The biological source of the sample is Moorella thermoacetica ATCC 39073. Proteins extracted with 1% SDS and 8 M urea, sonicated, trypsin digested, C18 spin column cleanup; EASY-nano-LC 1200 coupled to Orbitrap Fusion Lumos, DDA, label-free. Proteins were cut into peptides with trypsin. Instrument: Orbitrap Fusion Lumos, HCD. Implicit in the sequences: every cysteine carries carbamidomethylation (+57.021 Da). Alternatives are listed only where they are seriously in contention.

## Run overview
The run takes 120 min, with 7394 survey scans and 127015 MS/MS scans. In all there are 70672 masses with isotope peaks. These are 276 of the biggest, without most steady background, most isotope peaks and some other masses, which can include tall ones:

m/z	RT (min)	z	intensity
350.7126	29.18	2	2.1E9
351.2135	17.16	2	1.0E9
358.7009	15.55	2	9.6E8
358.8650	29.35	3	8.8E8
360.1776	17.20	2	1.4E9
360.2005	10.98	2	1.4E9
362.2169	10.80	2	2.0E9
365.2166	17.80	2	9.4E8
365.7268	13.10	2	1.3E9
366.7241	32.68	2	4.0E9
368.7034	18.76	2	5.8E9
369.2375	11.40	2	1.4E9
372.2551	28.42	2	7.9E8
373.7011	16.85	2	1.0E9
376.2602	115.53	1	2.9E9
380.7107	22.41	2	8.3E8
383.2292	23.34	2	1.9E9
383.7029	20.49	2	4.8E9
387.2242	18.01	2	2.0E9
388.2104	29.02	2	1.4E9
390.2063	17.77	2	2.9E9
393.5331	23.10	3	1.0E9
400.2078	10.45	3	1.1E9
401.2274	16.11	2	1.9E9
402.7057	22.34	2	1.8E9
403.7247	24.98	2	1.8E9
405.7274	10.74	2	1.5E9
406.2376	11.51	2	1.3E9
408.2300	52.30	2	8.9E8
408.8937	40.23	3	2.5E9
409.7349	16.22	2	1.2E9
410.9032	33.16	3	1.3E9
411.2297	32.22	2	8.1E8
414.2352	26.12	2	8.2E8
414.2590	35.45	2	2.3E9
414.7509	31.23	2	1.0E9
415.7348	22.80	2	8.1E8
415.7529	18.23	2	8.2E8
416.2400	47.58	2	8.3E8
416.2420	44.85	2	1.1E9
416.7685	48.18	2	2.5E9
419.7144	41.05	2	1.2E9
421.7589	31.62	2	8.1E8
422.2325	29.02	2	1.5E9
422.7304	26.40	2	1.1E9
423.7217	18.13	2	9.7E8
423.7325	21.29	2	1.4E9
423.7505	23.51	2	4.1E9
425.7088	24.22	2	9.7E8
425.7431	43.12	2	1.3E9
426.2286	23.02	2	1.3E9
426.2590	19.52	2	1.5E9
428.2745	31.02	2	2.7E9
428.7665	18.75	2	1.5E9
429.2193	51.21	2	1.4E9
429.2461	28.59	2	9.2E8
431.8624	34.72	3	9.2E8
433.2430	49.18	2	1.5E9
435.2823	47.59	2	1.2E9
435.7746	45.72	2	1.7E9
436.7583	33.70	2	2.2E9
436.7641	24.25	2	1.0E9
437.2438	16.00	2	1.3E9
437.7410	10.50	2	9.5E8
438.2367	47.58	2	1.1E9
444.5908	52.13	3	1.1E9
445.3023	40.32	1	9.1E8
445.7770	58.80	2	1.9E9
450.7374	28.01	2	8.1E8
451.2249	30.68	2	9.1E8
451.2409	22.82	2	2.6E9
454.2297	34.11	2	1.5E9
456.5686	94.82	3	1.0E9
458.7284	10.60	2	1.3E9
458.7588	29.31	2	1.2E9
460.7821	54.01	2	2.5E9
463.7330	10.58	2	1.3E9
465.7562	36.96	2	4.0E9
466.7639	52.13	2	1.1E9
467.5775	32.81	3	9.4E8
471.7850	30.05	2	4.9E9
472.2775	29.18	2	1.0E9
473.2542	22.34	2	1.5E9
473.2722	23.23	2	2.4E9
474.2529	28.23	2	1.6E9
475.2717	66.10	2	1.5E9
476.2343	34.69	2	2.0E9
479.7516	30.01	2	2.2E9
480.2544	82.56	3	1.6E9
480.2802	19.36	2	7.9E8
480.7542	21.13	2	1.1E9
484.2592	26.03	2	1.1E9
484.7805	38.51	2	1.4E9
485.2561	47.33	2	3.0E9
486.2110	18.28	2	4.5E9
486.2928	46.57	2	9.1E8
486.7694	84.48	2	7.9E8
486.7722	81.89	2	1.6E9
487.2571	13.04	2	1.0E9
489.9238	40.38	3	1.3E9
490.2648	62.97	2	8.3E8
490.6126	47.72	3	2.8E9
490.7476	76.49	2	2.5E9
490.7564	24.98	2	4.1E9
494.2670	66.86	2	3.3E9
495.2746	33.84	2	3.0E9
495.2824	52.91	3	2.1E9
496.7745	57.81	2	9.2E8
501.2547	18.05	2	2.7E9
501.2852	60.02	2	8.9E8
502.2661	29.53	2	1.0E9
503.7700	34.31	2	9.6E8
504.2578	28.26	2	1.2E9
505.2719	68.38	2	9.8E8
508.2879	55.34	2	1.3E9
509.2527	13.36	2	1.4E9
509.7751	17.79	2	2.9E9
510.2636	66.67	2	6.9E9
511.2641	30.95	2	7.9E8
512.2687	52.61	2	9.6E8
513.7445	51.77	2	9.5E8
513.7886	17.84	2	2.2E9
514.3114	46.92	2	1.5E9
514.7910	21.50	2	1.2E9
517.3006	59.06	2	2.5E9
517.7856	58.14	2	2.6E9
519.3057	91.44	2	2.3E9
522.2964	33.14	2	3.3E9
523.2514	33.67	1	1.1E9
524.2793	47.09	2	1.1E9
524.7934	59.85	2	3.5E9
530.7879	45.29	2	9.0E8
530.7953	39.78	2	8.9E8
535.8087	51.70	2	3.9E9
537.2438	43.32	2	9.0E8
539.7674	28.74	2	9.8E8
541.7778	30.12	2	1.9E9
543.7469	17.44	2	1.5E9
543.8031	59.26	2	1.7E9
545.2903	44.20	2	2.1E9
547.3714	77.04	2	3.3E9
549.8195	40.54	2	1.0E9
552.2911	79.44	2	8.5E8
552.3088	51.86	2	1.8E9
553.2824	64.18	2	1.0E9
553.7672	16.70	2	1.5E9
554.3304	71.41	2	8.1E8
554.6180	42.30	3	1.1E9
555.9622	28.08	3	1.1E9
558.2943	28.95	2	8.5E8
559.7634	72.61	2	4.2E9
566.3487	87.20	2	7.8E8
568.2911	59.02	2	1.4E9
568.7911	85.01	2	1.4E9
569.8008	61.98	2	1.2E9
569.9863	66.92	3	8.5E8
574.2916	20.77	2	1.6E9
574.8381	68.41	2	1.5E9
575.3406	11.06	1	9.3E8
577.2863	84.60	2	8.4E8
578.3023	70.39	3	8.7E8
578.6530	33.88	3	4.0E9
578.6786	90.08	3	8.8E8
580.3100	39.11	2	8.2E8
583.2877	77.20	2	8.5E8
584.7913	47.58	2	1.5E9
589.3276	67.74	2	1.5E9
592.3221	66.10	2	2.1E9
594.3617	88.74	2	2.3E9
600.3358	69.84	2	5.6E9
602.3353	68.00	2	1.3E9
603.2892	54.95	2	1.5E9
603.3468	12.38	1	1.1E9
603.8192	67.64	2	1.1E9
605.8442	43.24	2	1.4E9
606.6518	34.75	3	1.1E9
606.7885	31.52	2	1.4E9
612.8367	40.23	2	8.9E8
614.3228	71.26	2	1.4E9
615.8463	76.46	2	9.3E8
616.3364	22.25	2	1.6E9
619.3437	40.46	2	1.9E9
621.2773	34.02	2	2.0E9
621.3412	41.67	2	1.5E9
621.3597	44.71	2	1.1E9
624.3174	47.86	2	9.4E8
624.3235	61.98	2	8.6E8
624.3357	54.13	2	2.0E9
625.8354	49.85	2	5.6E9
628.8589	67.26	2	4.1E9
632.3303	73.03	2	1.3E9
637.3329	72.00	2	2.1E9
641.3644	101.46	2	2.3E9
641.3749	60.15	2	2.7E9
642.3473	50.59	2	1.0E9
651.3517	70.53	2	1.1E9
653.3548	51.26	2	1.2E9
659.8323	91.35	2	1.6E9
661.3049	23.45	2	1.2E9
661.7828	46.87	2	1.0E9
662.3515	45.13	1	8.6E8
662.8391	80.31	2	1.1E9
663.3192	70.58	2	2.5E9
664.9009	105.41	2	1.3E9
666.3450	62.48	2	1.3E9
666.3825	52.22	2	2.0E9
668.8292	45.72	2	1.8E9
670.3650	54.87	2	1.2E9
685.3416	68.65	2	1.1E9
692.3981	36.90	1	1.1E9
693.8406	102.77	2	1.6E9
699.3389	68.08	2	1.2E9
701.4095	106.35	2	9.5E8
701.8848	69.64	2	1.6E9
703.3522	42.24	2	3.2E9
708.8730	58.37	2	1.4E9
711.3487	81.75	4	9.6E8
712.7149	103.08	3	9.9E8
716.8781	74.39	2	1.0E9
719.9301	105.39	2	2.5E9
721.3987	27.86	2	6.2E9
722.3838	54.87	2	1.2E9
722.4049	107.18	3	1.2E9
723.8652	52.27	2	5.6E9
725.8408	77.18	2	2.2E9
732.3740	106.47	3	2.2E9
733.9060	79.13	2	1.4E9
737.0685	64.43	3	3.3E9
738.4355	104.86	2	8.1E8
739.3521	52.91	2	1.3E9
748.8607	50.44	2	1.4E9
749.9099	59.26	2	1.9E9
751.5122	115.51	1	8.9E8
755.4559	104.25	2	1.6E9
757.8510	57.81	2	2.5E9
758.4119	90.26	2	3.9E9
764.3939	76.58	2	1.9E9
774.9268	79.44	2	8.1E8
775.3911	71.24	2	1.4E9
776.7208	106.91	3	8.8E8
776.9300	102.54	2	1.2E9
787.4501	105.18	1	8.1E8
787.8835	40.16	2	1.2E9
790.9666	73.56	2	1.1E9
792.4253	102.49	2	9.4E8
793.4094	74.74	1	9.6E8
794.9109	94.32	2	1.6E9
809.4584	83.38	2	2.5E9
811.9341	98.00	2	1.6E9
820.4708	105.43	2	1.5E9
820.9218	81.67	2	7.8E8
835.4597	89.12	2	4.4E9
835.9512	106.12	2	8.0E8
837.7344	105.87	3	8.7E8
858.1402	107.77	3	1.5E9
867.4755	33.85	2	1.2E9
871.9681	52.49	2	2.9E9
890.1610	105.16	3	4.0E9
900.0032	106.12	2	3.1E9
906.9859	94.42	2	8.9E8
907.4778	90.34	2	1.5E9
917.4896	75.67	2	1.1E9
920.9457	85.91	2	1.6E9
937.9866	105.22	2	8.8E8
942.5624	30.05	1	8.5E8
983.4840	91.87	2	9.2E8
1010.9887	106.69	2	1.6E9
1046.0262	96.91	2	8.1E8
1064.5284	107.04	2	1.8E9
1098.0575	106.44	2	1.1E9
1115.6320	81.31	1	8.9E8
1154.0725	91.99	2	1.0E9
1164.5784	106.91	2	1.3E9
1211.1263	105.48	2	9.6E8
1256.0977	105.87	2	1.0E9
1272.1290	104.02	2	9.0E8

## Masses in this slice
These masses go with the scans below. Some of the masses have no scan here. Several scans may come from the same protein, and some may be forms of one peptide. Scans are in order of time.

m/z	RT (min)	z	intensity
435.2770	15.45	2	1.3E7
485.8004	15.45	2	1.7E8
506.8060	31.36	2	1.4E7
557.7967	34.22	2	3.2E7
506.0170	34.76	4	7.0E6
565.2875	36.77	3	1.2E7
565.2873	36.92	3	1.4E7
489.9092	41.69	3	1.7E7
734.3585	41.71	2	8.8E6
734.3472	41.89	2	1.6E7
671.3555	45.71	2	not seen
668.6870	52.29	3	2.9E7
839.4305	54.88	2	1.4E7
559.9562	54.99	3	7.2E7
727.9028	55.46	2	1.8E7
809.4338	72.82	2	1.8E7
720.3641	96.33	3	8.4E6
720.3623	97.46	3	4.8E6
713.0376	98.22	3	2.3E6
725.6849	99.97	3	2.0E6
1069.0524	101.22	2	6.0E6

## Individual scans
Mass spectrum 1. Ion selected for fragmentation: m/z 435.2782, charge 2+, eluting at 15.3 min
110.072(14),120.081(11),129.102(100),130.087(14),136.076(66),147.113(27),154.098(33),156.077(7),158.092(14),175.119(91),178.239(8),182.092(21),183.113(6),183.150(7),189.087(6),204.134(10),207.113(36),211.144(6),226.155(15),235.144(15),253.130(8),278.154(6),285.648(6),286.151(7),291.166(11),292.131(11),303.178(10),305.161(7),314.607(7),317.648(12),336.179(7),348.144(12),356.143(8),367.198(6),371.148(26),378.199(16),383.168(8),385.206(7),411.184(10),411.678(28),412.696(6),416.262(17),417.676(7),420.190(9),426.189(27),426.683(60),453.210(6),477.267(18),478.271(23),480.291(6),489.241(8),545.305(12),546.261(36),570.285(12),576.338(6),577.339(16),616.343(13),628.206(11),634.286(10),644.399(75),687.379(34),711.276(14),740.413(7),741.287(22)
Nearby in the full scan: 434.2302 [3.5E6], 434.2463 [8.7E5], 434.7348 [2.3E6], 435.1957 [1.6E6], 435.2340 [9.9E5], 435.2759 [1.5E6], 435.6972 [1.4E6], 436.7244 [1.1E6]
Fragment annotation: none made
Ranking: unknown

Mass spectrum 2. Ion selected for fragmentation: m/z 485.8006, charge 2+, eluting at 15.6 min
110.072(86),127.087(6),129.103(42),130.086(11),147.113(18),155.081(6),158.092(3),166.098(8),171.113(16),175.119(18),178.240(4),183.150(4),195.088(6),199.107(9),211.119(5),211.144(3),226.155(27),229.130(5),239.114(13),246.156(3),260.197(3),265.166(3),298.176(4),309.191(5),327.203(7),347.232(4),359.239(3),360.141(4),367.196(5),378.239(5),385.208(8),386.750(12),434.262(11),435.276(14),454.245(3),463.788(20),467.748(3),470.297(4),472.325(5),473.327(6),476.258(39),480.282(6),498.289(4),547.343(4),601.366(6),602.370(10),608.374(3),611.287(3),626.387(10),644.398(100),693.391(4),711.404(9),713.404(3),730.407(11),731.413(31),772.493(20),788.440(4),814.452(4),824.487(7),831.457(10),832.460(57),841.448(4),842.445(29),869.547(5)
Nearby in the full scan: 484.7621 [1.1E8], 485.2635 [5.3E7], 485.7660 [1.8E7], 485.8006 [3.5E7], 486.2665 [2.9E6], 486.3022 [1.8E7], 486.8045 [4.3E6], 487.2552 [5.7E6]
Fragment annotation:
y1-18 129.103
y1-17 130.086
y1 147.113
a2 171.113
b2 199.107
y2 260.197
int PIS 298.176
b3-18 309.191
b3 327.203
y3 347.232
y7-17^2 378.239
int PISS 385.208
y7^2 386.750
y4 434.262
y8^2 435.276
int PISSL 498.289
y5 547.343
y6-18 626.387
y6 644.398
b7-18 693.391
b7 711.404
y7 772.493
b8 824.487
y8 869.547
Ranking:
1) TPKPISSLK: secure
Probable co-eluting peptide: HTEELIAR/2 at m/z 484.76, with y1 175.119, b2 239.114, y2 246.156, y3 359.239, y4 472.325, y5 601.366, y6 730.407, y7 831.457

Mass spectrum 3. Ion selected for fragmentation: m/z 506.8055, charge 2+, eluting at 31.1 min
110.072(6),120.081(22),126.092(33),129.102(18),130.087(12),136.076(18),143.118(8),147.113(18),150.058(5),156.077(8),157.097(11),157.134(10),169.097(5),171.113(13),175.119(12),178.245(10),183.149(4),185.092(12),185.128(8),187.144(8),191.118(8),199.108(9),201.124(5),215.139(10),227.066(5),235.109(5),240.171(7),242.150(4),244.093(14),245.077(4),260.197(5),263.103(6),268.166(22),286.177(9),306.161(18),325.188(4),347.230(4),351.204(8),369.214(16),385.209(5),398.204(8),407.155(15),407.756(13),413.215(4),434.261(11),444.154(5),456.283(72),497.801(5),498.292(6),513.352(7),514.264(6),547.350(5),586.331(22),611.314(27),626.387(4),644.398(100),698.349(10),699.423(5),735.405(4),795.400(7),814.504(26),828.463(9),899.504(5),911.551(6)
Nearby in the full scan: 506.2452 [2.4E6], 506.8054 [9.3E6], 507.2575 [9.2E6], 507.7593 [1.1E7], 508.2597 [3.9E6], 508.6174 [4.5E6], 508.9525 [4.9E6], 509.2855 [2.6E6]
Against scan 2, the neutral mass is about 42.01 Da heavier. Recurring here: scan 2's b2, y1, y2, y3, y4, y5 and y6. Moved by the same mass, divided by the ion's charge: that scan's b3 to 369.214, y7 to 814.504, y7^2 to 407.756, y8 to 911.551, y8^2 to 456.283.
Fragment annotation:
imm K(ac)-17 126.092
y1-18 129.102
y1-17 130.087
imm K(ac) 143.118
y1 147.113
a2 171.113
b2 199.108
int IS 201.124
int PK(ac)-28 240.171
y2 260.197
int PK(ac) 268.166
y3 347.230
b3-18 351.204
b3 369.214
int PISS 385.209
y7^2 407.756
y4 434.261
y8^2 456.283
p-18^2 497.801
p-17^2 498.292
y5 547.350
y6-18 626.387
y6 644.398
b7-18 735.405
y7 814.504
y8 911.551
Ranking:
1) TPK(ac)PISSLK: probable

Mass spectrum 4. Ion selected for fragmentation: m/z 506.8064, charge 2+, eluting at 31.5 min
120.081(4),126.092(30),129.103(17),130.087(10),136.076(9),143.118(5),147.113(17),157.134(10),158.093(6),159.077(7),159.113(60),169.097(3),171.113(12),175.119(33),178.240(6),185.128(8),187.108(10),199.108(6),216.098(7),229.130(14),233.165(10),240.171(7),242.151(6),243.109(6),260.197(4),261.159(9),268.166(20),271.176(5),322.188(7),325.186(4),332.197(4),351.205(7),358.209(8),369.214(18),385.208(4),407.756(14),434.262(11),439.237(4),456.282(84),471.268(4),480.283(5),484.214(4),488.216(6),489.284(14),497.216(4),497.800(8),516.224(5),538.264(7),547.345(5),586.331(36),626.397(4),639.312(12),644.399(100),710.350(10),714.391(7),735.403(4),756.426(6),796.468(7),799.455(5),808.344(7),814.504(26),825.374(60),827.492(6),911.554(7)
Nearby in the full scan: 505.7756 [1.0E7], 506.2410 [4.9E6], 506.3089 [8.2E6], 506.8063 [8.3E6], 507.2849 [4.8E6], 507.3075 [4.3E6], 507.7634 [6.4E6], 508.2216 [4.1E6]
Same precursor as scan 3 and at about the same time. Recurring here: that scan's y2, y4, y5, y6, y7, y7^2, y8 and y8^2.
Fragment annotation:
imm K(ac)-17 126.092
y1-18 129.103
y1-17 130.087
imm K(ac) 143.118
y1 147.113
a2 171.113
b2 199.108
y2 260.197
b3-18 351.205
b3 369.214
int PISS 385.208
y7^2 407.756
y4 434.262
y8^2 456.282
p-18^2 497.800
y5 547.345
y6 644.399
b7-18 735.403
y7 814.504
y8 911.554
Ranking:
1) TPK(ac)PISSLK: probable

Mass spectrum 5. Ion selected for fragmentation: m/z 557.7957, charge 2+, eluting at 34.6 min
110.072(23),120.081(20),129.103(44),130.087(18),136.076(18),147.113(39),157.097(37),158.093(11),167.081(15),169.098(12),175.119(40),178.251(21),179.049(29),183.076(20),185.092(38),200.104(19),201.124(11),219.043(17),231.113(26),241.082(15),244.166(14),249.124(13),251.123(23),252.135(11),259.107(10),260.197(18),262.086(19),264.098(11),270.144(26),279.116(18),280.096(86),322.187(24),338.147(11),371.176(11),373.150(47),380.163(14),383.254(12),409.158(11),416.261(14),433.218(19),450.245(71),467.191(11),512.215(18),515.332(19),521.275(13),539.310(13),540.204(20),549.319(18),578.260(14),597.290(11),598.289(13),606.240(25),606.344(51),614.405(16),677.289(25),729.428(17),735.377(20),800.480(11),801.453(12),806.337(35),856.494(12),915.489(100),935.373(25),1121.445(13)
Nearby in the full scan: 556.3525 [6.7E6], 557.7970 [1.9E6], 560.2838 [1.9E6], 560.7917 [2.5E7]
Fragment annotation:
y1-17 158.093
y1 175.119
b2-17 183.076
b2 200.104
y4 416.261
y5 515.332
y6 614.405
y7 729.428
y9 915.489
Ranking:
1) AQGEDVVAGIR: secure

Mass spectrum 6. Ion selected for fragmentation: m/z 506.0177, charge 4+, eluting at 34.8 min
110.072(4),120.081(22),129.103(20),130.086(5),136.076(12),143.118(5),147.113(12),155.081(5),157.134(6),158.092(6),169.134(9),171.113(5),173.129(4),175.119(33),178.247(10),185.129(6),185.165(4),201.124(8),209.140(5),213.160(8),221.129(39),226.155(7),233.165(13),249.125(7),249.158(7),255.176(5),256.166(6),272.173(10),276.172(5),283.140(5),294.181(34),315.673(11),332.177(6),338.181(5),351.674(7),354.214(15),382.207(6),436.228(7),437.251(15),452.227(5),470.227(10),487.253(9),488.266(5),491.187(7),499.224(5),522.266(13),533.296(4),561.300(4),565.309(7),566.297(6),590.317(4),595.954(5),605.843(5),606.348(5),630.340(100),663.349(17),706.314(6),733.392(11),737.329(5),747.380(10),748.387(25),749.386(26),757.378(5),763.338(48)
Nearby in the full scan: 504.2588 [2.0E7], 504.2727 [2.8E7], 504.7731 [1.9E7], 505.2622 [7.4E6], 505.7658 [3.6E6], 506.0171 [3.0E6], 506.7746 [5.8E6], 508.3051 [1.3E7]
Fragment annotation:
imm Y 136.076
y1-17 158.092
a2 171.113
y1 175.119
y5^2 332.177
y2 338.181
y3 437.251
y4 566.297
b11^2 605.843
b11^2 M+1 606.348
y5 663.349
Ranking:
1) TPKPISSLKEEM(ox)PEVYR via the M+1 peak: probable

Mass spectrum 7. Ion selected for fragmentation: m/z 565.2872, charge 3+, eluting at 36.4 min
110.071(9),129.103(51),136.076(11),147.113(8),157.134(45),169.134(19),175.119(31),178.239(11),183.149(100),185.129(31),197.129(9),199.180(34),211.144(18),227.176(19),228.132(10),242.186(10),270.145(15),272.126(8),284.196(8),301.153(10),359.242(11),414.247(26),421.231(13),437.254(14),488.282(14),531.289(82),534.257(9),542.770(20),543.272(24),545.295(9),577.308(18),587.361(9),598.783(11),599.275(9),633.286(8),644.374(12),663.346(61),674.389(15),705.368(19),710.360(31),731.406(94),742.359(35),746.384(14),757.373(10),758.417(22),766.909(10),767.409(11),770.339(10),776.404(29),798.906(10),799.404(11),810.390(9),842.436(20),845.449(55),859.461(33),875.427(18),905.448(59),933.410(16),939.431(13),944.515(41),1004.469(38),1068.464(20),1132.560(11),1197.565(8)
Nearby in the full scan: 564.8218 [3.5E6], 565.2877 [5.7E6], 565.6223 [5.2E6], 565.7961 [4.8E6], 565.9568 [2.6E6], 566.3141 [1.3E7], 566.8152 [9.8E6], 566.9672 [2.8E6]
Fragment annotation:
imm Y 136.076
y1 175.119
a2 183.149
b2 211.144
y3 437.254
y9^2 598.783
y5 663.346
y12-64^2 710.360
y12^2 742.359
y6-64 746.384
y13^2 798.906
y13^2 M+1 799.404
y6 810.390
y7-64 875.427
y7 939.431
y8-64 1004.469
y8 1068.464
y9-64 1132.560
Ranking:
1) PISSLKEEM(ox)PEVYR: secure

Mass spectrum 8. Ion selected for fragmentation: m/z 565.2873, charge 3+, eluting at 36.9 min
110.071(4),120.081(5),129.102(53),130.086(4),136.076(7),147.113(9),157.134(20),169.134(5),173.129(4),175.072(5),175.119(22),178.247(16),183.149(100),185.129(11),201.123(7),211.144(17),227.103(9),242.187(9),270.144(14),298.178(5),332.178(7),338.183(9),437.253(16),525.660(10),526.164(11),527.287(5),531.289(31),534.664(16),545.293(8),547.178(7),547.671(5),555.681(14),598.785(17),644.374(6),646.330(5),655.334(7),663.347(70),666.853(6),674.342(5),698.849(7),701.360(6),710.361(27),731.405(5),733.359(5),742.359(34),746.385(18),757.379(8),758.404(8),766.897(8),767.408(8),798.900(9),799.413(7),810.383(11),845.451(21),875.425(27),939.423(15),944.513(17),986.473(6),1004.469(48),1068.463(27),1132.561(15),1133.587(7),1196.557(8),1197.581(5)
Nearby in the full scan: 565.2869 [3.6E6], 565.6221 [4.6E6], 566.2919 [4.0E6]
Same precursor as scan 7 and at about the same time. Shared peaks include that scan's y3, y5, y6, y7, y8, y9^2, y12^2 and y13^2.
Fragment annotation:
imm Y 136.076
int IS-28 173.129
int SS 175.072
y1 175.119
a2 183.149
int IS 201.123
b2 211.144
int PE 227.103
int LK 242.187
b3 298.178
y5^2 332.178
y2 338.183
y3 437.253
y9^2 598.785
y5-17 646.330
y10^2 655.334
y5 663.347
y11^2 698.849
y12-64^2 710.361
y12-18^2 733.359
y12^2 742.359
y6-64 746.385
y13-64^2 766.897
y13^2 798.900
y6 810.383
y7-64 875.425
y7 939.423
y8-64 1004.469
y8 1068.463
y9-64 1132.561
y9 1196.557
Ranking:
1) PISSLKEEM(ox)PEVYR: secure

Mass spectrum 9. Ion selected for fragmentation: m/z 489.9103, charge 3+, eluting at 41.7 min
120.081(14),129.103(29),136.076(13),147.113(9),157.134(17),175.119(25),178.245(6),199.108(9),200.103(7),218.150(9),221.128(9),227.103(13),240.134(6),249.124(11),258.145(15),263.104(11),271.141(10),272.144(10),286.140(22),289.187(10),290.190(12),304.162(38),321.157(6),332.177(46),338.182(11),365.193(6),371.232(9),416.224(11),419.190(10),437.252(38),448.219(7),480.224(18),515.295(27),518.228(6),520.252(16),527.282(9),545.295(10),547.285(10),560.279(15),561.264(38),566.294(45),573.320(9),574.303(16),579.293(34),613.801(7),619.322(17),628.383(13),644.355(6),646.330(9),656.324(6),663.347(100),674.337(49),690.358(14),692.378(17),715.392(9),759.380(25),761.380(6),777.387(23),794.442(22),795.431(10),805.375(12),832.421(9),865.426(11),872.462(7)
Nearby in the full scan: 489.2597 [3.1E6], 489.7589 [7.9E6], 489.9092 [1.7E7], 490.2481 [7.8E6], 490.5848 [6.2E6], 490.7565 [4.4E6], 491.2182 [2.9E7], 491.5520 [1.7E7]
Compared with scan 7, this peptide measures about 226.13 Da lighter. Recurring here: that scan's y1, y3 and y5.
Fragment annotation:
imm Y 136.076
y1 175.119
y2-17 321.157
y5^2 332.177
y2 338.182
int LKE 371.232
y3 437.252
y8-17^2 518.228
b5-18 527.282
b5 545.295
y4 566.294
b6-18 656.324
y5 663.347
b6 674.337
a7 777.387
b7 805.375
Ranking:
1) SSLKEEMPEVYR: secure

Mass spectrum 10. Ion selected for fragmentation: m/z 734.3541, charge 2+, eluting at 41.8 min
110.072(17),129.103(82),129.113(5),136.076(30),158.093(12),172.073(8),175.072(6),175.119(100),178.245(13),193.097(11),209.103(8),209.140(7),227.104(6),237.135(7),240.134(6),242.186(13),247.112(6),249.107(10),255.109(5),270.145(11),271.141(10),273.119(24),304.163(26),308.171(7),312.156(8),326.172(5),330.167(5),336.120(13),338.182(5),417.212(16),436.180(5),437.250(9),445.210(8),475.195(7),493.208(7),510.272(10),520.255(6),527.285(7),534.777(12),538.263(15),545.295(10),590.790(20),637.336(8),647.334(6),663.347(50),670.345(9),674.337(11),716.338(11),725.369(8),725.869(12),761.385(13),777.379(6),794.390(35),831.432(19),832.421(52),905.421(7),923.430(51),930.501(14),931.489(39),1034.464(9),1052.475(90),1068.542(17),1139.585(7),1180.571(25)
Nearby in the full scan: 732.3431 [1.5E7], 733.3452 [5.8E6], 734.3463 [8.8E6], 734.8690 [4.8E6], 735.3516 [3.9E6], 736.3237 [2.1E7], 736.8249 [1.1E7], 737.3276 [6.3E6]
Same neutral mass as scan 9, at another charge and at about the same time. The peaks in common include that scan's b5, b6, y1, y2, y3 and y5.
Fragment annotation:
imm R 129.113
imm Y 136.076
y1-17 158.093
b2 175.072
y1 175.119
int PE 227.104
int LK 242.186
b3-18 270.145
int PEV 326.172
y2 338.182
y3 437.250
b5-18 527.285
b5 545.295
y9^2 590.790
y10^2 647.334
y5 663.347
b6 674.337
y6 794.390
y7-18 905.421
y7 923.430
y8-18 1034.464
y8 1052.475
y9 1180.571
Ranking:
1) SSLKEEMPEVYR: probable

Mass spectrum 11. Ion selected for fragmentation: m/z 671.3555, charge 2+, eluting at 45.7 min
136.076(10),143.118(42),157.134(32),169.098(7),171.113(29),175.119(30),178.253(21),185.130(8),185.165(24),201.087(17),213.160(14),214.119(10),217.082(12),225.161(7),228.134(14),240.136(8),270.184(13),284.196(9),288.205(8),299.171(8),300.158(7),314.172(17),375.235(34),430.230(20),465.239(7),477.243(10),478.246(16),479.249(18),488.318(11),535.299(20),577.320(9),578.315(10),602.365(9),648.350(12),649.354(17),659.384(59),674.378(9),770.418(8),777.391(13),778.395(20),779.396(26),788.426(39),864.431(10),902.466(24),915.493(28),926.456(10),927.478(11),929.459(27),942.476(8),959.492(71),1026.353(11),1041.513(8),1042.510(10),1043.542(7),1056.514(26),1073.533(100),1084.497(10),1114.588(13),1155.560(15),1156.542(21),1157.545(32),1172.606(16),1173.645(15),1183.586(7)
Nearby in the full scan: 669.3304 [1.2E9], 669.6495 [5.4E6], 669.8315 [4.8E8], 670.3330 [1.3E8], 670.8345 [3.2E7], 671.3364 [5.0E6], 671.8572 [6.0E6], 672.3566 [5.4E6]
Fragment annotation:
y1 175.119
b2 228.134
y2 288.205
b3 299.171
y9 915.493
b9 926.456
y10 1043.542
y11 1114.588
Ranking:
1) INAQGEDVVAGIR: favoured

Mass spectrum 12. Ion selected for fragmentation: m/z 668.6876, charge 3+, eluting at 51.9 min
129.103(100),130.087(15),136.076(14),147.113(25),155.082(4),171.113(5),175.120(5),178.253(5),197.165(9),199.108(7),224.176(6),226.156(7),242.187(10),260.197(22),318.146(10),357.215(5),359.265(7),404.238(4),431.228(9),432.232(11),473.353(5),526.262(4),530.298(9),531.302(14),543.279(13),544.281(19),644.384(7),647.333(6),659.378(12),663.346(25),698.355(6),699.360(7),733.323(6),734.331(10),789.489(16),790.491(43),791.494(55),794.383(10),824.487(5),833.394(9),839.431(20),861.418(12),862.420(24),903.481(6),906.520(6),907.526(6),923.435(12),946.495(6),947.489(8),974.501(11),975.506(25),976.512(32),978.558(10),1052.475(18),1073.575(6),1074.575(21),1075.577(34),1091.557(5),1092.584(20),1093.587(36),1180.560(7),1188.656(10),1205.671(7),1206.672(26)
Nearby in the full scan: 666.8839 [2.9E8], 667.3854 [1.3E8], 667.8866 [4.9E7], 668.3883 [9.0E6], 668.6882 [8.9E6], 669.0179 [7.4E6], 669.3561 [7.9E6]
Relative to scan 10, the neutral mass is about 536.35 Da heavier. Shared peaks include scan 10's y1, y5, y6, y7, y8, y9 and y10^2.
Fragment annotation:
imm Y 136.076
a2 171.113
y1 175.120
b2 199.108
b8-17^2 404.238
y10^2 647.333
y5 663.346
y6 794.383
b8 824.487
y14^2 839.431
y15^2 903.481
y7 923.435
y8 1052.475
y9 1180.560
Ranking:
1) TPKPISSLKEEMPEVYR: secure

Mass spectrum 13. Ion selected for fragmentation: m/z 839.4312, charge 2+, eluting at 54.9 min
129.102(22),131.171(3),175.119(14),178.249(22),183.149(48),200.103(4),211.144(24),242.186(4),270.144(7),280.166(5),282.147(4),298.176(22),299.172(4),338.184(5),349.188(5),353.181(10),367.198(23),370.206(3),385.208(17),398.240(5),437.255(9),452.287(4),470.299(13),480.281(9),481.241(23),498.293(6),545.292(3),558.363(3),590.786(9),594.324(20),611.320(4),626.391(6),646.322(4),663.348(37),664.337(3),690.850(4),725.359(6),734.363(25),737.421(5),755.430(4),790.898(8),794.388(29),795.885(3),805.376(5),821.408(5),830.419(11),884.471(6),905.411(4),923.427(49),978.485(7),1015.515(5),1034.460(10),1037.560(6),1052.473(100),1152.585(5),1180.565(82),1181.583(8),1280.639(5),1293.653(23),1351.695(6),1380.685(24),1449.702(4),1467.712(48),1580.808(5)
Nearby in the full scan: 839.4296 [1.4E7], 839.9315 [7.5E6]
Compared with scan 7, the neutral mass is about 15.99 Da lighter. The peaks in common include that scan's b2, y1, y3 and y5. Shifted by that mass, divided by the ion's charge: that scan's y6 to 794.388, y7 to 923.427, y8 to 1052.473, y9^2 to 590.786, y12^2 to 734.363.
Fragment annotation:
y1 175.119
a2 183.149
b2 211.144
int LK 242.186
b3-18 280.166
b3 298.176
y2 338.184
b4-18 367.198
b4 385.208
y3 437.255
a5 470.299
b5-18 480.281
b5 498.293
y9^2 590.786
b6 626.391
y5-17 646.322
y5 663.348
y11^2 690.850
y12-18^2 725.359
y12^2 734.363
b7-18 737.421
b7 755.430
y13^2 790.898
y6 794.388
p-18^2 830.419
b8 884.471
y7-18 905.411
y7 923.427
b9 1015.515
y8-18 1034.460
y8 1052.473
y9 1180.565
y10 1293.653
y11 1380.685
y12-18 1449.702
y12 1467.712
y13 1580.808
Ranking:
1) PISSLKEEMPEVYR: secure

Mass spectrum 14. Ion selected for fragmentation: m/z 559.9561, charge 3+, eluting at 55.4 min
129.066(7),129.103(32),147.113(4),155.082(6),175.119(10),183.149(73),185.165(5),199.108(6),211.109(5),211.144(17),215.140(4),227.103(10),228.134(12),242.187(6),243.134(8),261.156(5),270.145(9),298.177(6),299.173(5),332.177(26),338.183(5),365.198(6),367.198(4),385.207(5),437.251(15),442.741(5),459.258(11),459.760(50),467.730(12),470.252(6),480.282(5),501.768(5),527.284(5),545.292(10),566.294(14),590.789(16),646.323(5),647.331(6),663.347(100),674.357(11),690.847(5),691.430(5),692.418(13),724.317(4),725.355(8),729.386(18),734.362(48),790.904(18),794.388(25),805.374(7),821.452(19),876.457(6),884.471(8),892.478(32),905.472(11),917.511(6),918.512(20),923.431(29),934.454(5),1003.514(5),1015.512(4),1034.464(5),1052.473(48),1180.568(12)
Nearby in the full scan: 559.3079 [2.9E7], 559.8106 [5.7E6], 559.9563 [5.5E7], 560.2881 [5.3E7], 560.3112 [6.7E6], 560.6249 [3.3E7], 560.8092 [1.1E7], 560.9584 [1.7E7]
The same neutral mass as scan 13, in a different charge state and at about the same time. The peaks in common include that scan's y6, y7, y8, y9, y9^2, y11^2, y12^2 and y13^2.
Fragment annotation:
y1 175.119
a2 183.149
int PE-28 199.108
b2 211.144
int PE 227.103
int LK 242.187
b3 298.177
y5^2 332.177
y2 338.183
b4-18 367.198
b4 385.207
y3 437.251
b8^2 442.741
b5-18 480.282
y4 566.294
y9^2 590.789
y5-17 646.323
y10^2 647.331
y5 663.347
y11^2 690.847
y12-18^2 725.355
y12^2 734.362
y13^2 790.904
y6 794.388
b8 884.471
y7 923.431
b9 1015.512
y8-18 1034.464
y8 1052.473
y9 1180.568
Ranking:
1) PISSLKEEMPEVYR: secure

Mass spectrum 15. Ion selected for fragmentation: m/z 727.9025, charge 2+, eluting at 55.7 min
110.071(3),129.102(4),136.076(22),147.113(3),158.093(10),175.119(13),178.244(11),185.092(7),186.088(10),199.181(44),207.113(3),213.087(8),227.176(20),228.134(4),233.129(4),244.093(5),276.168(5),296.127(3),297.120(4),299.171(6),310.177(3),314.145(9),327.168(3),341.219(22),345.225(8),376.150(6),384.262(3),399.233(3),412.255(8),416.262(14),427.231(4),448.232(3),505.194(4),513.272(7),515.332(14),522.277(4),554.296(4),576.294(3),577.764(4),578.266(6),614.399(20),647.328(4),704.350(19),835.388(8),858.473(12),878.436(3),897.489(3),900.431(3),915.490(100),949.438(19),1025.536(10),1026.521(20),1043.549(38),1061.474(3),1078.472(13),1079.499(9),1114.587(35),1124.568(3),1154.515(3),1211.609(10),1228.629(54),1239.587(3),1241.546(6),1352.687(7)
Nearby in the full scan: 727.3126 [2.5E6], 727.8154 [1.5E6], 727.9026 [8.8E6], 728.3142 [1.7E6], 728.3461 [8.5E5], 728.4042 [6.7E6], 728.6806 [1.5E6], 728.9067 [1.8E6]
Compared with scan 5, this peptide measures about 340.21 Da heavier. Shared peaks include that scan's y1, y4, y5, y6 and y9.
Fragment annotation:
y1-17 158.093
y1 175.119
int NA 186.088
a2 199.181
b2 227.176
int IN 228.134
int INA 299.171
int NAQ 314.145
b3 341.219
y3 345.225
a4 384.262
y4-17 399.233
b4 412.255
y4 416.262
int INAQ 427.231
y10-18^2 513.272
y5 515.332
y10^2 522.277
y6 614.399
y8 858.473
y9 915.490
y10-18 1025.536
y10-17 1026.521
y10 1043.549
y11 1114.587
y12-17 1211.609
y12 1228.629
Ranking:
1) LINAQGEDVVAGIR: secure

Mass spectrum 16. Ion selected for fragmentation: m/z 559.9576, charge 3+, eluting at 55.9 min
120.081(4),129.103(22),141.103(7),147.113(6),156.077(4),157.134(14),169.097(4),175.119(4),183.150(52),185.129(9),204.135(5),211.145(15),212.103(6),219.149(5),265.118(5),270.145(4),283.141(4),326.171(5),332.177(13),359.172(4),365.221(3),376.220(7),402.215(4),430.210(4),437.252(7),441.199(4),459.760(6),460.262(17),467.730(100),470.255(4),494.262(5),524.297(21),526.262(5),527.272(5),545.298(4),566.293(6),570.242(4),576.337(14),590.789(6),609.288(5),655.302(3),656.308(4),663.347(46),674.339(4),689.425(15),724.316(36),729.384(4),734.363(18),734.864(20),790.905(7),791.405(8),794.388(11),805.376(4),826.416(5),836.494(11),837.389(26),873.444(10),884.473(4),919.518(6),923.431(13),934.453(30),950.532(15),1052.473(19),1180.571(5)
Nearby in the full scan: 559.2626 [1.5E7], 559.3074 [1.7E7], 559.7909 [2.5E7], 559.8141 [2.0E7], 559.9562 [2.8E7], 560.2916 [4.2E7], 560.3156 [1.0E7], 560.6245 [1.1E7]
Same neutral mass as scan 13, in a different charge state. Recurring here: that scan's y5, y6, y7, y8, y9, y9^2, y12^2 and y13^2.
Fragment annotation:
y1 175.119
a2 183.150
b2 211.145
int PEV 326.171
y5^2 332.177
y3 437.252
y4 566.293
y9^2 590.789
y5 663.347
y12^2 734.363
y12^2 M+1 734.864
y13^2 790.905
y13^2 M+1 791.405
y6 794.388
b8 884.473
y7 923.431
y8 1052.473
y9 1180.571
Ranking:
1) PISSLKEEMPEVYR: secure

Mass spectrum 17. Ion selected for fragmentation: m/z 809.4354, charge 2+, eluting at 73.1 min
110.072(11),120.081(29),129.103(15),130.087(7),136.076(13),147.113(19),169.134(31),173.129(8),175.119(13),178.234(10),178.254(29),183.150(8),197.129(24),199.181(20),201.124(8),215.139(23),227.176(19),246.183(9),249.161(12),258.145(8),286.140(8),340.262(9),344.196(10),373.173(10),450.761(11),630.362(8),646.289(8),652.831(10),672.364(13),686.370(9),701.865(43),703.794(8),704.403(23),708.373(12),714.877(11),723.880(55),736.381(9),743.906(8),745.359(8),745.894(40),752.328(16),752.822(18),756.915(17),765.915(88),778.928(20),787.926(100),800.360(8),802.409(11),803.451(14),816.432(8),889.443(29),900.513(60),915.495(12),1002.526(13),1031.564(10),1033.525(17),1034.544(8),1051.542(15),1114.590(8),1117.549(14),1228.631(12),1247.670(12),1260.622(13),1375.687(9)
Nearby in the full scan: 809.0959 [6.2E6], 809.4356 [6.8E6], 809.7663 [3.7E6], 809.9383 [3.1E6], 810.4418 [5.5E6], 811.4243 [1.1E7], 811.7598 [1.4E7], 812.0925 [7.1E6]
Relative to scan 15, the neutral mass is about 163.07 Da heavier. Shared peaks include that scan's y1, y9, y11 and y12.
Fragment annotation:
imm Y 136.076
y1 175.119
a2 249.161
b8 889.443
y9 915.495
y11 1114.590
y12 1228.631
Ranking:
1) YLINAQGEDVVAGIR: uncertain

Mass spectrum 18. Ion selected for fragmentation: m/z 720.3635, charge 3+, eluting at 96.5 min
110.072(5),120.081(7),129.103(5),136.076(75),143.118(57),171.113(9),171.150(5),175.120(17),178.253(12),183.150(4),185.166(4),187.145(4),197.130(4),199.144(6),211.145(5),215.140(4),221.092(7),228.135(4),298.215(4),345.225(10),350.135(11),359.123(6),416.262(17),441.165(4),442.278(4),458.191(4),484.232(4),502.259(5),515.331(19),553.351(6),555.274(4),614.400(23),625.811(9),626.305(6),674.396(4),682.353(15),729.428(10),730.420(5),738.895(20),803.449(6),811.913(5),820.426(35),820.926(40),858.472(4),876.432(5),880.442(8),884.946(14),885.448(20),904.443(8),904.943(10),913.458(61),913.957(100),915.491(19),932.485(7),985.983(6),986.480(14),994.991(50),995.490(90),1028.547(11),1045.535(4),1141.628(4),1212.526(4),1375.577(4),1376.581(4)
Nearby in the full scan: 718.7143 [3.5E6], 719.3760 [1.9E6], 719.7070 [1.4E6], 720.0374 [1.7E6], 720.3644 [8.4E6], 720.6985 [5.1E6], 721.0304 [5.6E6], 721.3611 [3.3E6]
Fragment annotation: none made
Ranking: no peptide assigned

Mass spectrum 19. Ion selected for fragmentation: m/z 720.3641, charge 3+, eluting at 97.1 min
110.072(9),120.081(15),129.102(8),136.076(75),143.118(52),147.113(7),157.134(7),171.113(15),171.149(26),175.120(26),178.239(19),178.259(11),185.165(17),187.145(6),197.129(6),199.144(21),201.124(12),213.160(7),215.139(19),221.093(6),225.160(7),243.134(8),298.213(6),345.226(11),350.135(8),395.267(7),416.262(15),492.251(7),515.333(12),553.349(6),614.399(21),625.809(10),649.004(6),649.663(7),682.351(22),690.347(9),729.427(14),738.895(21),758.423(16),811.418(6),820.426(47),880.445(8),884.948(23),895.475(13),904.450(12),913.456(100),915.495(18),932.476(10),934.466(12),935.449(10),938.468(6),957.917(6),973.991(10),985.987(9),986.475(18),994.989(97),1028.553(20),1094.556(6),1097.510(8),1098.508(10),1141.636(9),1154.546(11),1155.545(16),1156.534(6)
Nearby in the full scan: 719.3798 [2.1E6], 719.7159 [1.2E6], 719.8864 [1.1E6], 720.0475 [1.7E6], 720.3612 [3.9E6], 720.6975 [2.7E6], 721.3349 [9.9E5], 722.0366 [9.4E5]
Compared with scan 15, this peptide measures about 704.28 Da heavier. Shared peaks include scan 15's y1, y3, y4, y5 and y6.
Fragment annotation:
imm Y 136.076
a2 143.118
b2 171.113
int VV-28 171.149
y1 175.120
int VV 199.144
int YG 221.093
y3 345.226
int YGE 350.135
y4 416.262
y5 515.333
y6 614.399
y12^2 625.809
y13^2 682.351
y7 729.427
y14^2 738.895
y15-18^2 811.418
y15^2 820.426
y8 880.445
y16^2 884.948
y17-18^2 904.450
y17^2 913.456
y18-18^2 985.987
y18-17^2 986.475
y18^2 994.989
b10 1094.556
Ranking:
1) GIYGEYLINAQGEDVVAGIR + a sodium ion in place of a proton (+21.982 Da) (site open): probable

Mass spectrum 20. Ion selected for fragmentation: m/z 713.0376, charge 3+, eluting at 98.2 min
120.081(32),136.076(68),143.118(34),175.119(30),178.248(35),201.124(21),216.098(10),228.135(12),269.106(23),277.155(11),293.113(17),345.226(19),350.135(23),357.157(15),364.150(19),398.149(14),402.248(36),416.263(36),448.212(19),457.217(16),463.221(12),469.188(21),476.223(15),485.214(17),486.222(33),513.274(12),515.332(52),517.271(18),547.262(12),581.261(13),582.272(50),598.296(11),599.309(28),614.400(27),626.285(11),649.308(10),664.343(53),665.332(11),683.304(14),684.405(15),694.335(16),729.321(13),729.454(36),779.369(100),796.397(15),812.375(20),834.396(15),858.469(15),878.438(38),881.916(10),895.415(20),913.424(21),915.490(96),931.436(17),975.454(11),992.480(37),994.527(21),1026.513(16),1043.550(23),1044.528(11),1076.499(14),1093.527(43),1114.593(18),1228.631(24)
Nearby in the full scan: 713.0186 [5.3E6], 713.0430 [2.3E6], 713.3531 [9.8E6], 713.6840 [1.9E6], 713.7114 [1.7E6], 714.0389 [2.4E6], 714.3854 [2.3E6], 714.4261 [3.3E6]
Relative to scan 19, this peptide measures about 21.98 Da lighter. Shared peaks include scan 19's y1, y3, y4, y5 and y6. Shifted by that mass: scan 19's y8 to 858.469.
Fragment annotation:
imm Y 136.076
a2 143.118
y1 175.119
int VAG 228.135
y3 345.226
int YGE 350.135
y4 416.263
int IYGE 463.221
y10-18^2 513.274
y5 515.332
y6 614.400
b6 683.304
b7 796.397
y8 858.469
y9 915.490
y10 1043.550
y11 1114.593
y12 1228.631
Ranking:
1) GIYGEYLINAQGEDVVAGIR: secure

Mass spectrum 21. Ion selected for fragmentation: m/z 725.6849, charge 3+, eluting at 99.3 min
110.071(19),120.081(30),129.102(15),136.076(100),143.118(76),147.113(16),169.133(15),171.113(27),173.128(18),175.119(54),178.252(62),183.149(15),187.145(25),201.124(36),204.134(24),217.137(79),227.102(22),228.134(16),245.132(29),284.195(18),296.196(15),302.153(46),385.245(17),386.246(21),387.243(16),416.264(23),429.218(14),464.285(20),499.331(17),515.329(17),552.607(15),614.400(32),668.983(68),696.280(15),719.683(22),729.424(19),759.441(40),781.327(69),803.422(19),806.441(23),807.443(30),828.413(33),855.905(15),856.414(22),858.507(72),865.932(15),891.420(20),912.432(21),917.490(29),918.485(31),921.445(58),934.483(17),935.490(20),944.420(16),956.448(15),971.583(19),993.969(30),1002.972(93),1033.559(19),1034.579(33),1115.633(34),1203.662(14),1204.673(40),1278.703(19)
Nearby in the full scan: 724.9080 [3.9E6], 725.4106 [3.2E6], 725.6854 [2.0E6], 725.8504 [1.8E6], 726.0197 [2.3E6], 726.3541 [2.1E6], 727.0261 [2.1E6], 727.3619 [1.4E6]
Fragment annotation:
imm Y 136.076
a2 143.118
b2 171.113
y1 175.119
int VAG 228.134
y4 416.264
y5 515.329
y6 614.400
y18^3 668.983
p-18^3 719.683
y7 729.424
y15^2 828.413
y17-18^2 912.432
y17^2 921.445
y18-18^2 993.969
y18^2 1002.972
Ranking:
1) GIYGEYLINAQGEDVVAGIR plus a calcium ion in place of two protons (+37.947 Da), site not determined: uncertain

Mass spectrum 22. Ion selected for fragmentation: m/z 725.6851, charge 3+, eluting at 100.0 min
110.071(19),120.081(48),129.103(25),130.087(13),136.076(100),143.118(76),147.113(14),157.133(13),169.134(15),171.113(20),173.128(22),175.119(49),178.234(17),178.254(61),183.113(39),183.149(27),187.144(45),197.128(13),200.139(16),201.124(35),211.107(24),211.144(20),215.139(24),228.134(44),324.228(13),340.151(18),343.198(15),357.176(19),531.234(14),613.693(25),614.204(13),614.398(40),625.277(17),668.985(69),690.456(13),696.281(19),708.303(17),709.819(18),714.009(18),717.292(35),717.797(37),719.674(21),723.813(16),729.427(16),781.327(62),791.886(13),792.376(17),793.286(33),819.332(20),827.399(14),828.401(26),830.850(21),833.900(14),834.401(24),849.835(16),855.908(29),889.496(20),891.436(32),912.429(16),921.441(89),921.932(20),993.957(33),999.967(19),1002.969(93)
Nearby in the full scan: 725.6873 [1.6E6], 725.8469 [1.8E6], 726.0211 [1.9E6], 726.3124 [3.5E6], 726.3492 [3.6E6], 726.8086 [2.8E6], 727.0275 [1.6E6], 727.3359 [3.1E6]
Fragment annotation: none made
Ranking: no peptide assigned

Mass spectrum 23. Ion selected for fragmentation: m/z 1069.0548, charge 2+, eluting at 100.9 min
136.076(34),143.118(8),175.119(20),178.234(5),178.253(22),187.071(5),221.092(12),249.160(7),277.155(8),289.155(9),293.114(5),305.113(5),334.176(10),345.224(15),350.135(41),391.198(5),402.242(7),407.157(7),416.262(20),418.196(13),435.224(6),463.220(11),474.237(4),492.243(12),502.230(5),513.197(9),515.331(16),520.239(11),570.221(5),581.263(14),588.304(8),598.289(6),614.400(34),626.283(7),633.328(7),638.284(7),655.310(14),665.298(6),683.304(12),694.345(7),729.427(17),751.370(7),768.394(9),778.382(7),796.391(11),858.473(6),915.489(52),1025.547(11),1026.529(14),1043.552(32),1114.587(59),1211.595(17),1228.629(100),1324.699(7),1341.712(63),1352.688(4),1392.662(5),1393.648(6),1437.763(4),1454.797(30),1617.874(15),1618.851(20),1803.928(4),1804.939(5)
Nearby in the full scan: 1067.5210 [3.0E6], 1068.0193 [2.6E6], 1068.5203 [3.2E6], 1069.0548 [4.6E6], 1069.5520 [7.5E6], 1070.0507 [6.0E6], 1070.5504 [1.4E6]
The same neutral mass as scan 20, in a different charge state, but 3 min later. Shared peaks include scan 20's y4, y5, y6, y8, y9, y10, y11 and y12.
Fragment annotation:
imm Y 136.076
a2 143.118
y1 175.119
int GE 187.071
int YG 221.092
int IY-28 249.160
int IY 277.155
int EY 293.114
b3 334.176
y3 345.224
int YGE 350.135
b4 391.198
y4 416.262
int IYGE 463.220
a5 492.243
b5-18 502.230
int YGEY 513.197
y5 515.331
b5 520.239
y6 614.400
a6 655.310
b6-18 665.298
b6 683.304
y7 729.427
a7 768.394
b7-18 778.382
b7 796.391
y8 858.473
y9 915.489
y10-18 1025.547
y10-17 1026.529
y10 1043.552
y11 1114.587
y12-17 1211.595
y12 1228.629
y13-17 1324.699
y13 1341.712
y14-17 1437.763
y14 1454.797
y15 1617.874
y17 1803.928
y17 M+1 1804.939
Ranking:
1) GIYGEYLINAQGEDVVAGIR: secure

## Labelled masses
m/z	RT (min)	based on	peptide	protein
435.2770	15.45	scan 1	unknown	-
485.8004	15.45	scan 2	TPKPISSLK	Pyruvate, phosphate dikinase (Q2RKV2)
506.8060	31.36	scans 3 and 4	TPK(ac)PISSLK	Pyruvate, phosphate dikinase (Q2RKV2)
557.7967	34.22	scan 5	AQGEDVVAGIR	Pyruvate, phosphate dikinase (Q2RKV2)
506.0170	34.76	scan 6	TPKPISSLKEEM(ox)PEVYR via the M+1 peak	Pyruvate, phosphate dikinase (Q2RKV2)
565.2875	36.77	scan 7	PISSLKEEM(ox)PEVYR	Pyruvate, phosphate dikinase (Q2RKV2)
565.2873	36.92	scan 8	PISSLKEEM(ox)PEVYR	Pyruvate, phosphate dikinase (Q2RKV2)
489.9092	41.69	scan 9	SSLKEEMPEVYR	Pyruvate, phosphate dikinase (Q2RKV2)
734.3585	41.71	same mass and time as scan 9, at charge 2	SSLKEEMPEVYR	Pyruvate, phosphate dikinase (Q2RKV2)
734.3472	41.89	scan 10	SSLKEEMPEVYR	Pyruvate, phosphate dikinase (Q2RKV2)
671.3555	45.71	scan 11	INAQGEDVVAGIR (uncertain)	Pyruvate, phosphate dikinase (Q2RKV2), if the peptide is right
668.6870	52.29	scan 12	TPKPISSLKEEMPEVYR	Pyruvate, phosphate dikinase (Q2RKV2)
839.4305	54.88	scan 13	PISSLKEEMPEVYR	Pyruvate, phosphate dikinase (Q2RKV2)
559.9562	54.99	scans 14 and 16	PISSLKEEMPEVYR	Pyruvate, phosphate dikinase (Q2RKV2)
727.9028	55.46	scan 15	LINAQGEDVVAGIR	Pyruvate, phosphate dikinase (Q2RKV2)
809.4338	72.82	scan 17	YLINAQGEDVVAGIR (uncertain)	Pyruvate, phosphate dikinase (Q2RKV2), if the peptide is right
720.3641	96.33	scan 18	unknown	-
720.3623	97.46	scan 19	GIYGEYLINAQGEDVVAGIR plus a sodium ion in place of a proton (+21.982 Da), site not determined	Pyruvate, phosphate dikinase (Q2RKV2)
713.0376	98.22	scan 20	GIYGEYLINAQGEDVVAGIR	Pyruvate, phosphate dikinase (Q2RKV2)
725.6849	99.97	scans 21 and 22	GIYGEYLINAQGEDVVAGIR plus a calcium ion in place of two protons (+37.947 Da), site not determined (only a guess)	Pyruvate, phosphate dikinase (Q2RKV2), if the peptide is right
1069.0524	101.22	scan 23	GIYGEYLINAQGEDVVAGIR	Pyruvate, phosphate dikinase (Q2RKV2)

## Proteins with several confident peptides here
- Scans 2, 3, 4, 5, 6, 7, 8, 9, 10, 12, 13, 14, 15, 16, 19, 20 and 23: 7 peptides of Pyruvate, phosphate dikinase (Moth_0607, Q2RKV2). These scans cover residues 268-304 of its 884 residues. Scans 11, 17 and 21 may belong here too.